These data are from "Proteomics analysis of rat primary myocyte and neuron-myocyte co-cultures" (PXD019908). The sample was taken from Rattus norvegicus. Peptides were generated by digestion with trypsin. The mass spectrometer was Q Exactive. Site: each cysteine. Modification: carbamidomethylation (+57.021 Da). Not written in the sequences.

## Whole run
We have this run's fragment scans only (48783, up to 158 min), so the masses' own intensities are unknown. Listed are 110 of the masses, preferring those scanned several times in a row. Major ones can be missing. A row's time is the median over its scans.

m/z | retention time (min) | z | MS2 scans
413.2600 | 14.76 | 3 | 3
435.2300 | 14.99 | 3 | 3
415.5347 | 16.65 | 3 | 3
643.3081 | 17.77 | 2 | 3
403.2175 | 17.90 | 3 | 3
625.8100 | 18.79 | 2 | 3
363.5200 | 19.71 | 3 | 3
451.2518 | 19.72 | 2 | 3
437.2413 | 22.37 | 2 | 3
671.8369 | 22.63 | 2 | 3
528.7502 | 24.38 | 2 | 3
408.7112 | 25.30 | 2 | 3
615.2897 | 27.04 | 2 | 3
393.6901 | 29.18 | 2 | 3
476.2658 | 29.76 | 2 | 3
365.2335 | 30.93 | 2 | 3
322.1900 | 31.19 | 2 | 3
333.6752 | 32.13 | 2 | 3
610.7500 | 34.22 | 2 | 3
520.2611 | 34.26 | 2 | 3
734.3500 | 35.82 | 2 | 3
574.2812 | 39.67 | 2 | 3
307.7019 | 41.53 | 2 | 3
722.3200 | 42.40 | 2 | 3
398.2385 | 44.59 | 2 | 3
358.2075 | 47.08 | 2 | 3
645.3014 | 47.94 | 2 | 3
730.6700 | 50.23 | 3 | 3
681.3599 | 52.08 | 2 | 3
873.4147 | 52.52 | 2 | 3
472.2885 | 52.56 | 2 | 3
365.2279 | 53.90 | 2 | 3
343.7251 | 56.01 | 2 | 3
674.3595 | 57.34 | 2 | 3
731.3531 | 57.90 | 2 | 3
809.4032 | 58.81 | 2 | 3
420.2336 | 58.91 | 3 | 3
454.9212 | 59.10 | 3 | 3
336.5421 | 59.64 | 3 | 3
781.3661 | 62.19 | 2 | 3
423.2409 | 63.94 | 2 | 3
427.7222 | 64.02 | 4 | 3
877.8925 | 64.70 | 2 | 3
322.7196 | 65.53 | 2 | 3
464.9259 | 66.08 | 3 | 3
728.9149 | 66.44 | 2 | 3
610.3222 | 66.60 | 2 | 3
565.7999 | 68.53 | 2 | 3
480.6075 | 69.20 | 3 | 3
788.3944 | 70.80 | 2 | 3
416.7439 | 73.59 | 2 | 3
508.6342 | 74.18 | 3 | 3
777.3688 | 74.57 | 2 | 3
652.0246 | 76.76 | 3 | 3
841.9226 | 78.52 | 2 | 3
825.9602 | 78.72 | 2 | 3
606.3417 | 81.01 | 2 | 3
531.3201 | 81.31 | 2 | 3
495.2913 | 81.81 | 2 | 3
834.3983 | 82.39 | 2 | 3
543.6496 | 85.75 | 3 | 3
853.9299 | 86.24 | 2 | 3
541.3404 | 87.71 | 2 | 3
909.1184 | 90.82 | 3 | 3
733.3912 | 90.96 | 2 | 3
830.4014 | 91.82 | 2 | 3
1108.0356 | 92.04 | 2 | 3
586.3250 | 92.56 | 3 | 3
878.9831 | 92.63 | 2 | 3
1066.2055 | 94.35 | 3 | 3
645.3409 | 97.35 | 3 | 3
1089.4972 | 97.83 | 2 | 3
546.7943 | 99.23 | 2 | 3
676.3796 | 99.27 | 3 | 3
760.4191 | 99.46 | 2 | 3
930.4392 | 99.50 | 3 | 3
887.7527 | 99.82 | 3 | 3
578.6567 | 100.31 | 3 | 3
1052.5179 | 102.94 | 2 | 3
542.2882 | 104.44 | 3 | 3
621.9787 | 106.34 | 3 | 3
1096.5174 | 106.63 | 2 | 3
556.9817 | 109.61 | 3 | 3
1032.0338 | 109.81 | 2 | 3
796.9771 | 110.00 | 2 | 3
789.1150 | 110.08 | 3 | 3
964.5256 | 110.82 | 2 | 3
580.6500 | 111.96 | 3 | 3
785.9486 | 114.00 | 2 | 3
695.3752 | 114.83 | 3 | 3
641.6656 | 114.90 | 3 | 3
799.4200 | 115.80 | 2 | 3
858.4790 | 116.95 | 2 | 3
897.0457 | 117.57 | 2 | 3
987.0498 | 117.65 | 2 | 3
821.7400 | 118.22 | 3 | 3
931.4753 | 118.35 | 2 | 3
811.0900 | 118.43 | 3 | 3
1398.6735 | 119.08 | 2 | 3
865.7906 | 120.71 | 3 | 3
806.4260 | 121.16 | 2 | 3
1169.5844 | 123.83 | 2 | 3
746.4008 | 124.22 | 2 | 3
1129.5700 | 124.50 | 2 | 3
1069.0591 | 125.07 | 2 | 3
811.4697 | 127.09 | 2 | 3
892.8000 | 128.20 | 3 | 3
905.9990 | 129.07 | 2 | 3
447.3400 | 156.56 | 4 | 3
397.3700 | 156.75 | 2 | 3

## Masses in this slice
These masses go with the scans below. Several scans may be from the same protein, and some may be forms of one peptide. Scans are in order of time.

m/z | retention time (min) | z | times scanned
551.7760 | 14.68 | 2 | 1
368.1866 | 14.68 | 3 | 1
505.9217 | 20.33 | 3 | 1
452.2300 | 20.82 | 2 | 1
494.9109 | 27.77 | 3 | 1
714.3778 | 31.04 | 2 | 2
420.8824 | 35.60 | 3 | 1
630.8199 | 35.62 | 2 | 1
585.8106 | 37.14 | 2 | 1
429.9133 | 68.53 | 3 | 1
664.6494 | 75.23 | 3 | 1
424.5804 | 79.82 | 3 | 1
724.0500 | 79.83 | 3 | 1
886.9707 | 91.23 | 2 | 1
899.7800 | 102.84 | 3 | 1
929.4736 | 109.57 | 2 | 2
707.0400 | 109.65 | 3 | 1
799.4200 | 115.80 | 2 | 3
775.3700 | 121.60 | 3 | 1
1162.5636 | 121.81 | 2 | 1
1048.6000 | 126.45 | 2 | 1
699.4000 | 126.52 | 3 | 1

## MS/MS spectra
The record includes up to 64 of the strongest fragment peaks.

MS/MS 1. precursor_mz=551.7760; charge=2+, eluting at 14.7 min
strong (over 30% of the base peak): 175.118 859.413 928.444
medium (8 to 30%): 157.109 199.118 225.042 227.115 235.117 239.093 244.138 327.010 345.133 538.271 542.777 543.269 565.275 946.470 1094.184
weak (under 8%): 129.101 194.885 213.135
Peak annotations: y1-18 (157.109), y1 (175.118), b2-17 (227.115), PH internal (235.117), b2 (244.138), y4 (538.271), precursor-18^2 (542.777), precursor-17^2 (543.269), b5 (565.275), y7 (859.413), b8 (928.444)
Suggested sequence: RSPHSPHER
Posterior probability: 90%
From: procollagen-proline 3-dioxygenase (P3h3, A0AA76ENW5)

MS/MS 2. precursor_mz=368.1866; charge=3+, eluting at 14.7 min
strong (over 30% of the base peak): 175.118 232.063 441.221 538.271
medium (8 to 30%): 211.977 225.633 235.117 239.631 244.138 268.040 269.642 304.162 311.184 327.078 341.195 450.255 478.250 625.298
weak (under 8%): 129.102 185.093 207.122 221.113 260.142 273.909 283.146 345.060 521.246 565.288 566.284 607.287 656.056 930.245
The same neutral mass as scan 1, in a different charge state and at about the same time. Recurring here: scan 1's b2, b5, y1 and y4.
Peak annotations: y1 (175.118), SP internal (185.093), PH-28 internal (207.122), y3^2 (221.113), PH internal (235.117), b4^2 (239.631), b2 (244.138), y4^2 (269.642), b5^2 (283.146), y2 (304.162), b3 (341.195), y3 (441.221), a4 (450.255), b4 (478.250), y4-17 (521.246), y4 (538.271), b5 (565.288), y5-18 (607.287), y5 (625.298)
Suggested sequence: RSPHSPHER
Posterior probability: 99%
From: procollagen-proline 3-dioxygenase (P3h3, A0AA76ENW5)

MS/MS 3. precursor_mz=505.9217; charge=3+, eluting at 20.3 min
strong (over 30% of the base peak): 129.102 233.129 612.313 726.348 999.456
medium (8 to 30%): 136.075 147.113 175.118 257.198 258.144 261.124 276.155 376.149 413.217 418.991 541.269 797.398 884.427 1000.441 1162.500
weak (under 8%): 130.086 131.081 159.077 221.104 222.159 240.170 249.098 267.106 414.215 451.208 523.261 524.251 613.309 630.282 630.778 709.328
Peak annotations: b2^2 (129.102), y1-17 (130.086), SA-28 internal (131.081), Y immonium (136.075), y1 (147.113), SA internal (159.077), PY-28 internal (233.129), b2-17 (240.170), b2 (257.198), y2-18 (258.144), PY internal (261.124), y2 (276.155), PYD internal (376.149), y3 (413.217), NAQH internal (451.208), y4-18 (523.261), y4-17 (524.251), y4 (541.269), y5 (612.313), y11^2 (630.282), y11^2+i (630.778), y6-17 (709.328), y6 (726.348), y7 (797.398), y8 (884.427), y9 (999.456), y10 (1162.500)
Suggested sequence: KKPYDSANAQHEK
Posterior probability: 99%
From: RCG51066 (Elmod2, A6IYF4)

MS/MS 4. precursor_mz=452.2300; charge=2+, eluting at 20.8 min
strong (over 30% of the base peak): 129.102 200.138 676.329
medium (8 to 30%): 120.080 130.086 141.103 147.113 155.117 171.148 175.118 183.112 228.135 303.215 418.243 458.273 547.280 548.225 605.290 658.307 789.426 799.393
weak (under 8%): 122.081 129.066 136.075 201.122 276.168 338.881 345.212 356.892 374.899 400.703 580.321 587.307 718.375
Peak annotations: y1-18 (129.102), y1-17 (130.086), y1 (147.113), a2 (200.138), b2 (228.135), y2 (303.215), y3 (418.243), y4 (547.280), y5-18 (658.307), y5 (676.329), y6 (789.426)
Suggested sequence: NIEEDRK
Posterior probability: 99%
From: Cullin-1 (Cul1, A0A8I5Y0H0)

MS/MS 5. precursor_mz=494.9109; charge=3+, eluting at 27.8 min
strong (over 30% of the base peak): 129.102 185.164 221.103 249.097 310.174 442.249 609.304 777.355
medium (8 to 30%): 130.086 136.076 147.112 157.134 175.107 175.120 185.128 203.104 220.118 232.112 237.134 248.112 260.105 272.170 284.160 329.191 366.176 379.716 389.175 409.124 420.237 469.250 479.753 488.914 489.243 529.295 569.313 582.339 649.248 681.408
Peak annotations: y1 (175.120), b2-18 (248.112), b2-17 (249.097), y3 (329.191), y7^2 (379.716), b3-17 (409.124), y9^2 (479.753), precursor-18^3 (488.914), precursor-17^3 (489.243), y10^2 (529.295), y5-17 (569.313), y11^2 (609.304)
Suggested sequence: QHCVAETATRPGR
Posterior probability: 99%
From: procollagen-proline 3-dioxygenase (P3h3, A0AA76ENW5)

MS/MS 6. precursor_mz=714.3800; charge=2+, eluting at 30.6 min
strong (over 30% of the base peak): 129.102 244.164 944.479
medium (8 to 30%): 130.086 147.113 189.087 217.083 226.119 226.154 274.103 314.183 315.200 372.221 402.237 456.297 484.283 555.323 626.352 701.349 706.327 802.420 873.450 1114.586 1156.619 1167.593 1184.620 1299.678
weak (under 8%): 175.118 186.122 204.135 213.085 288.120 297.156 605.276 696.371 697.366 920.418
Peak annotations: y1-18 (129.102), y1-17 (130.086), y1 (147.113), b2 (186.122), y2-18 (226.154), y2 (244.164), b3-17 (297.156), b3 (314.183), y3 (315.200), y4 (402.237), b5 (484.283), b6 (555.323), b7 (626.352), y7 (701.349), y8 (802.420), y9 (873.450), y10 (944.479), y12 (1114.586), b13-17 (1167.593), b13 (1184.620), y14 (1299.678)
Suggested sequence: KGQGIAATGNQSAPK
Posterior probability: 99%
From: peptidylprolyl isomerase (Fkbp15, A0A8I6A7U0)

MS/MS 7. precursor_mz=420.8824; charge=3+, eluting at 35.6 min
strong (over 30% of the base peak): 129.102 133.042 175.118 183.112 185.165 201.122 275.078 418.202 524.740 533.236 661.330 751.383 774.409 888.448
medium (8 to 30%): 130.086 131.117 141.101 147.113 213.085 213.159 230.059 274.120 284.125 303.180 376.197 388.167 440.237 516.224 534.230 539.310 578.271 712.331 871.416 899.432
Peak annotations: C(cam) immonium (133.042), y1 (175.118), a2 (185.165), b2 (213.159), IC internal (274.120), CN internal (275.078), y3 (418.202), y8-17^2 (516.224), y8^2 (524.740), y4 (533.236), y5 (661.330), y6 (774.409), y7-17 (871.416), y7 (888.448)
Suggested sequence: VICNLKDNER
Posterior probability: 99%
From: Thioredoxin reductase 1, cytoplasmic (Txnrd1, O89049)

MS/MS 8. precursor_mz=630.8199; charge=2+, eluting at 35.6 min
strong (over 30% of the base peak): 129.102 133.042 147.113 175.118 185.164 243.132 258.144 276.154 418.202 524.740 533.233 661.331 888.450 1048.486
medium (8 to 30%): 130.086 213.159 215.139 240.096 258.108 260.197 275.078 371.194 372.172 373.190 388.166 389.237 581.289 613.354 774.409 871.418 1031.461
The same neutral mass as scan 7, at another charge and at about the same time. The peaks in common include scan 7's b2, y1, y3, y4, y5, y6, y7 and y8^2.
Peak annotations: C(cam) immonium (133.042), y1 (175.118), a2 (185.164), b2 (213.159), CN internal (275.078), b3 (373.190), ICN internal (388.166), y3 (418.202), y8^2 (524.740), y4 (533.233), y9^2 (581.289), y5 (661.331), y6 (774.409), y7-17 (871.418), y7 (888.450), y8-17 (1031.461), y8 (1048.486)
Suggested sequence: VICNLKDNER
Posterior probability: 99%
From: Thioredoxin reductase 1, cytoplasmic (Txnrd1, O89049)

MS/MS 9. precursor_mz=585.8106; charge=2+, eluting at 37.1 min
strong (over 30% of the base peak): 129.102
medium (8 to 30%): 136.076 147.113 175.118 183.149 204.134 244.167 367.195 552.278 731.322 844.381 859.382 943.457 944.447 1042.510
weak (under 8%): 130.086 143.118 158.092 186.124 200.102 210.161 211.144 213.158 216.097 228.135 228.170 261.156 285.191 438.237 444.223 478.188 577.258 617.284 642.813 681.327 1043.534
Peak annotations: y1-18 (129.102), y1-17 (130.086), Y immonium (136.076), y1 (147.113), y2-18 (186.124), y2 (204.134), b2-18 (210.161), b2-17 (211.144), b2 (228.170), y3 (367.195), y4 (438.237), y5 (552.278), y6 (681.327), y7 (844.381), y8 (943.457), y9 (1042.510)
Suggested sequence: KVVYENAYGK
Posterior probability: 99%
From: Thioredoxin reductase 1, cytoplasmic (Txnrd1, O89049)

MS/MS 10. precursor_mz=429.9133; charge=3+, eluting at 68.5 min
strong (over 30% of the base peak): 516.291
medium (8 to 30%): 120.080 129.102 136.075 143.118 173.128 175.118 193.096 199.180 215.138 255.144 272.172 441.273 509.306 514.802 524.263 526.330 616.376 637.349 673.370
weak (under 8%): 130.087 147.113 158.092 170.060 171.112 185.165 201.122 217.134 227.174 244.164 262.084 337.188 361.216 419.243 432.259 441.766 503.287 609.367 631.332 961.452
Peak annotations: F immonium (120.080), AV-28 internal (143.118), y1-17 (158.092), AV internal (171.112), y1 (175.118), y2-17 (255.144), NM[Oxidation] internal (262.084), y2 (272.172), b6^2 (337.188), y3 (419.243), b5-17 (509.306), y4 (516.291), b5 (526.330), b6-64 (609.367), b6 (673.370)
Suggested sequence: KLAVNM[Oxidation]VPFPR
Posterior probability: 99%
From: Tubulin beta-5 chain (Tubb5, P69897) (or a close relative)

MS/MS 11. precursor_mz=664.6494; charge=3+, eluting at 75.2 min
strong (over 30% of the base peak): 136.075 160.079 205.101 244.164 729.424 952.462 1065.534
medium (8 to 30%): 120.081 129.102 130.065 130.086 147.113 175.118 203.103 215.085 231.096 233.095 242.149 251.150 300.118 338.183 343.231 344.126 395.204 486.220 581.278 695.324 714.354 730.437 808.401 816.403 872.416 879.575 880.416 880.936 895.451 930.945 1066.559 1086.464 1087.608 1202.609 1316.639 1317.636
Peak annotations: Y immonium (136.075), y1 (175.118), TE-28 internal (203.103), a2 (205.101), b2-18 (215.085), TE internal (231.096), b2 (233.095), HI internal (251.150), y2 (338.183), b3-18 (344.126), y3 (395.204), y4 (581.278), y5 (695.324), y12-17^2 (714.354), y6 (808.401), y15^2 (880.416), y7 (895.451), y16^2 (930.945), y8 (952.462), y9 (1065.534), y10 (1202.609), y11 (1316.639), y11+i (1317.636)
Suggested sequence: MTESVQNHIGSLNWGYR
Posterior probability: 99%
From: Thioredoxin reductase 1, cytoplasmic (Txnrd1, O89049)

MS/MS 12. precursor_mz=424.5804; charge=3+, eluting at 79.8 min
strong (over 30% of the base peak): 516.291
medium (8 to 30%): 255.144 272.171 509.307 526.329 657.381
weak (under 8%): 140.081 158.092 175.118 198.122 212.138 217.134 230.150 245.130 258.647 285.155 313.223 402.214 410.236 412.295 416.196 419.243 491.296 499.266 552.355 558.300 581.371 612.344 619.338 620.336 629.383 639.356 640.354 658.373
Compared with scan 10, the neutral mass is about 16.00 Da lighter. Recurring here: that scan's b5, y1, y2, y3 and y4. Moved by the same mass: scan 10's b6 to 657.381.
Peak annotations: y1-17 (158.092), y1 (175.118), PF-28 internal (217.134), PF internal (245.130), y2-17 (255.144), y4^2 (258.647), y2 (272.171), AVN internal (285.155), b3 (313.223), y3-17 (402.214), b4 (412.295), AVNM internal (416.196), y3 (419.243), y4-17 (499.266), b5-17 (509.307), y4 (516.291), b5 (526.329), a6 (629.383), b6-18 (639.356), b6-17 (640.354), b6 (657.381)
Suggested sequence: KLAVNMVPFPR
Posterior probability: 99%
From: Tubulin beta-5 chain (Tubb5, P69897) (or a close relative)

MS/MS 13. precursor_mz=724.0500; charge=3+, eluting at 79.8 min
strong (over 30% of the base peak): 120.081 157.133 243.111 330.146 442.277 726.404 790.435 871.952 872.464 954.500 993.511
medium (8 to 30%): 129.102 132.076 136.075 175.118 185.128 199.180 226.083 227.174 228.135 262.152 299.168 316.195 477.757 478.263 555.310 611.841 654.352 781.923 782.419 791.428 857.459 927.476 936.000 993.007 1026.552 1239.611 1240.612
Peak annotations: Y immonium (136.075), a2 (157.133), y1 (175.118), b2 (185.128), LN internal (228.135), b3 (299.168), y4 (442.277), y10^2 (555.310), y11^2 (611.841), y6 (654.352), y13^2 (726.404), y14-17^2 (781.923), y14-17^2+i (782.419), y14^2 (790.435), y15^2 (871.952), y16-17^2 (927.476), y16^2 (936.000), y17^2 (993.007), y17^2+i (993.511)
Suggested sequence: ALNQYQTQLGELRPDLGPR picked at isotope +1
Posterior probability: 98%
From: procollagen-proline 3-dioxygenase (P3h3, A0AA76ENW5)

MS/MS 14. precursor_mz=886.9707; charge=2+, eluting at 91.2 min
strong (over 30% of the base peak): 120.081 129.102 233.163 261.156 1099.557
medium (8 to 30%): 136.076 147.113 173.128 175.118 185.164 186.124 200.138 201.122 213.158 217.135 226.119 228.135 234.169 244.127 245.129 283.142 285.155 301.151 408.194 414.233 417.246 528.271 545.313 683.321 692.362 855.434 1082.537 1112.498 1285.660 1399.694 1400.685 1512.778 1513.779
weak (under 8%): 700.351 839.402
Peak annotations: nothing assigned
Suggested sequence: unknown

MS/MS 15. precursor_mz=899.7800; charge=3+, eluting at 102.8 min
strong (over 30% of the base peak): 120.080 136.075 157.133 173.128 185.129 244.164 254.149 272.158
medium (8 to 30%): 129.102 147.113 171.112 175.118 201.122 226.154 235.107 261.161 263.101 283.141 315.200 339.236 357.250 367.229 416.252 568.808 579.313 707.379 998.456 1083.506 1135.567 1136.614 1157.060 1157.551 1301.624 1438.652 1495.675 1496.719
Peak annotations: F immonium (120.080), y1-18 (129.102), Y immonium (136.075), y1 (147.113), a2 (157.133), GL internal (171.112), SL-28 internal (173.128), b2 (185.129), SL internal (201.122), y2-18 (226.154), y2 (244.164), b3-18 (254.149), LF internal (261.161), b3 (272.158), y3 (315.200), b4-18 (367.229), y4 (416.252), y5 (579.313), y6 (707.379), y18^2 (998.456), y20^2 (1083.506), y21^2 (1157.060), y21^2+i (1157.551), y11 (1301.624), y12 (1438.652), y13 (1495.675)
Suggested sequence: LASLFGLDQASVGHGNEFFQYTAPK
Posterior probability: 99%
From: peptidylprolyl isomerase (Fkbp15, A0A8I6A7U0)

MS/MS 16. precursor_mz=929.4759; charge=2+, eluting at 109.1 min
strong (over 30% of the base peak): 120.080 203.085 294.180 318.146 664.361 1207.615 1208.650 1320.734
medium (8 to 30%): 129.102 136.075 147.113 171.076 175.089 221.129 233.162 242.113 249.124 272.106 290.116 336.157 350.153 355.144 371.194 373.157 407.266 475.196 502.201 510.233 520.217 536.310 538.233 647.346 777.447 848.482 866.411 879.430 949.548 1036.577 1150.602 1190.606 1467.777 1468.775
Peak annotations: F immonium (120.080), y1-18 (129.102), y1 (147.113), a2 (175.089), b2 (203.085), TF-28 internal (221.129), TF internal (249.124), b3-18 (272.106), b3 (290.116), y2 (294.180), STF-18 internal (318.146), STF internal (336.157), IQE internal (371.194), b4-18 (373.157), y3 (407.266), b5-18 (520.217), y4 (536.310), b5 (538.233), y5-17 (647.346), y5 (664.361), y6 (777.447), y7 (848.482), y8 (949.548), y9 (1036.577), y10 (1150.602), y11-17 (1190.606), y11 (1207.615), y12 (1320.734), y13 (1467.777), y13+i (1468.775)
Suggested sequence: MASTFIGNSTAIQELFK
Posterior probability: 95%
From: a variant or close relative of Tubulin beta-5 chain (Tubb5, P69897)

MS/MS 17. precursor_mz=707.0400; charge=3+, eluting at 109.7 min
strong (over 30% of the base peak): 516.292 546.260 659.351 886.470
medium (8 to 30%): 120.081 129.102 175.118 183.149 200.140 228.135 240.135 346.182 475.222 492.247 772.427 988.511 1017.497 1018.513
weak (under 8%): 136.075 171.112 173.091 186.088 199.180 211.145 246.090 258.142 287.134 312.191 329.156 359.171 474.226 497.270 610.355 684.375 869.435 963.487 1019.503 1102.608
Peak annotations: nothing assigned
Suggested sequence: unidentified

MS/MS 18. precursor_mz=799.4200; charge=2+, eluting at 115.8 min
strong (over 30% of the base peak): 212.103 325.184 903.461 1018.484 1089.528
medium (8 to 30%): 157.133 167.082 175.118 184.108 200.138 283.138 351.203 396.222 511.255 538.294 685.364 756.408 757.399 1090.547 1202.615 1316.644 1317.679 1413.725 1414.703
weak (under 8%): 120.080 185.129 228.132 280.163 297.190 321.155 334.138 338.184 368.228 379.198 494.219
Peak annotations: nothing assigned
Suggested sequence: none found

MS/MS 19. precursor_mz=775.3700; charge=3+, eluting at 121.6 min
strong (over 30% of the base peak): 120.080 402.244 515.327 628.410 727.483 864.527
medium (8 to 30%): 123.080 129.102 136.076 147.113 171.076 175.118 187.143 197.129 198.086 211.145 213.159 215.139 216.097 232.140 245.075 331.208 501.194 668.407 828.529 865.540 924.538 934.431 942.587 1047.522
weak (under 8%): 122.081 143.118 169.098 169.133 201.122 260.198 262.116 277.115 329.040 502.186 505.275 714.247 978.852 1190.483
Peak annotations: F immonium (120.080), b2-18 (171.076), y1 (175.118), TI-28 internal (187.143), TI-18 internal (197.129), TN-18 internal (198.086), TV internal (201.122), VL internal (213.159), TI internal (215.139), TN internal (216.097), y2 (232.140), ED internal (245.075), FN internal (262.116), EF internal (277.115), y3 (331.208), y4 (402.244), b5-18 (501.194), y5 (515.327), y6 (628.410), y7 (727.483), y8 (828.529)
Suggested sequence: STNSEETIEDEFNTVLLAVGR
Posterior probability: 90%
From: Thioredoxin reductase 1, cytoplasmic (Txnrd1, O89049)

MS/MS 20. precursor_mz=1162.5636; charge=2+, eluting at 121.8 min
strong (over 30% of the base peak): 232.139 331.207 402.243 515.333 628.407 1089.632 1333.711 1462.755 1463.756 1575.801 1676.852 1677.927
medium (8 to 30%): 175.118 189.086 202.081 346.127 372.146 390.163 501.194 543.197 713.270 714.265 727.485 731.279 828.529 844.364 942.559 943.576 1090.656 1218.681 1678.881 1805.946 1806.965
Same neutral mass as scan 19, in a different charge state and at about the same time. The peaks in common include that scan's y1, y2, y3, y4, y5, y6, y7 and y8.
Peak annotations: y1 (175.118), b2 (189.086), NS internal (202.081), y2 (232.139), y3 (331.207), b4-18 (372.146), b4 (390.163), y4 (402.243), b5-18 (501.194), y5 (515.333), y6 (628.407), y7 (727.485), b7-18 (731.279), y8 (828.529), b8-18 (844.364), y9 (942.559), y10 (1089.632), y11 (1218.681), y12 (1333.711), y13 (1462.755), y13+i (1463.756), y15 (1676.852), y16 (1805.946)
Suggested sequence: STNSEETIEDEFNTVLLAVGR
Posterior probability: 99%
From: Thioredoxin reductase 1, cytoplasmic (Txnrd1, O89049)

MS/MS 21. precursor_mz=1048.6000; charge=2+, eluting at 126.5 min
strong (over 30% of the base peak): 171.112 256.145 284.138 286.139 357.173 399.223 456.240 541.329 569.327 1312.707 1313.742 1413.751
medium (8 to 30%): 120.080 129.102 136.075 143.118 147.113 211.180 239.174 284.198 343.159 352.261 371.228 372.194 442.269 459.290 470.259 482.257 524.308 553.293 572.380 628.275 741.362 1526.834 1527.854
Peak annotations: y1-18 (129.102), a2 (143.118), y1 (147.113), b2 (171.112), b3 (284.198), LDG internal (286.139), a4 (371.228), b4 (399.223), y4-17 (442.269), b5 (456.240), y4 (459.290), a6 (541.329), b6 (569.327), y5 (572.380), PAECGL internal (628.275), y12 (1312.707), y13 (1413.751), y14 (1526.834)
Suggested sequence: AVLDGLLTPAECGLLLQLAK picked at isotope +1
Posterior probability: 99%
From: procollagen-proline 3-dioxygenase (P3h3, A0AA76ENW5)

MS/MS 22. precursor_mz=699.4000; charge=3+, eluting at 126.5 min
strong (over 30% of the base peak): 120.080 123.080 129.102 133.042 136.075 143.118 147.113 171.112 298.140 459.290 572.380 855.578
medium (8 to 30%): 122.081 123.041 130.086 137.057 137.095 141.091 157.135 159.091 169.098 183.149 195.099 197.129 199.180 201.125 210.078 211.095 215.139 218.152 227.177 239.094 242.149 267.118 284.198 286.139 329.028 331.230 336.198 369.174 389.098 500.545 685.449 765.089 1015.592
Peak annotations: y1-18 (129.102), y1-17 (130.086), C(cam) immonium (133.042), a2 (143.118), y1 (147.113), b2 (171.112), y2-17 (201.125), y2 (218.152), b3 (284.198), LDG internal (286.139), PAE internal (298.140), y3 (331.230), y4 (459.290), y5 (572.380), y6 (685.449), y8 (855.578), y9 (1015.592)
Suggested sequence: AVLDGLLTPAECGLLLQLAK picked at isotope +1
Posterior probability: 99%
From: procollagen-proline 3-dioxygenase (P3h3, A0AA76ENW5)

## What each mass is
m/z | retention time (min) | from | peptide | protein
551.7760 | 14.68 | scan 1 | RSPHSPHER | P3h3
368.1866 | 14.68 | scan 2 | RSPHSPHER | P3h3
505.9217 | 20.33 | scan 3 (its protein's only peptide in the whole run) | KKPYDSANAQHEK | Elmod2 (rests on one peptide)
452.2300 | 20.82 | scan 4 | NIEEDRK | Cul1
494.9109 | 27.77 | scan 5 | QHCVAETATRPGR | P3h3
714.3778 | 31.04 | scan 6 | KGQGIAATGNQSAPK | Fkbp15
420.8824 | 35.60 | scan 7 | VICNLKDNER | Txnrd1
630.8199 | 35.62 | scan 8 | VICNLKDNER | Txnrd1
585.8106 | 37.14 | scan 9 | KVVYENAYGK | Txnrd1
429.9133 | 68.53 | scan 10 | KLAVNM[Oxidation]VPFPR | Tubb5 (or a close relative)
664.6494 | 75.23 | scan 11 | MTESVQNHIGSLNWGYR | Txnrd1
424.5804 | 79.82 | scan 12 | KLAVNMVPFPR | Tubb5 (or a close relative)
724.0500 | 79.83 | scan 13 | ALNQYQTQLGELRPDLGPR picked at isotope +1 | P3h3
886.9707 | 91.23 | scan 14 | not assigned | -
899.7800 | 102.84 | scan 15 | LASLFGLDQASVGHGNEFFQYTAPK | Fkbp15
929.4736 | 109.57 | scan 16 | MASTFIGNSTAIQELFK | a variant or close relative of Tubb5
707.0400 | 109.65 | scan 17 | not assigned | -
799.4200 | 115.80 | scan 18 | not assigned | -
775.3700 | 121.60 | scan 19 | STNSEETIEDEFNTVLLAVGR | Txnrd1
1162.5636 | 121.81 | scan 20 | STNSEETIEDEFNTVLLAVGR | Txnrd1
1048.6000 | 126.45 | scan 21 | AVLDGLLTPAECGLLLQLAK picked at isotope +1 | P3h3
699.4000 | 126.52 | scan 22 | AVLDGLLTPAECGLLLQLAK picked at isotope +1 | P3h3

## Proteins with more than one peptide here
- Scans 1, 2, 5, 13, 21 and 22: 4 peptides of procollagen-proline 3-dioxygenase (P3h3, A0AA76ENW5). These scans cover residues 292-304, 352-370, 464-483 and 498-506 of its 735 residues.
- Scans 6 and 15: 2 peptides of peptidylprolyl isomerase (Fkbp15, A0A8I6A7U0). These scans cover residues 21-45 and 49-63 of its 1215 residues.
- Scans 7, 8, 9, 11, 19 and 20: 4 peptides of Thioredoxin reductase 1, cytoplasmic (Txnrd1, O89049). These scans cover residues 101-117, 124-133, 273-293 and 425-434 of its 499 residues.
- Scans 10, 12 and 16: 2 peptides of Tubulin beta-5 chain (Tubb5, P69897) or of its close relatives.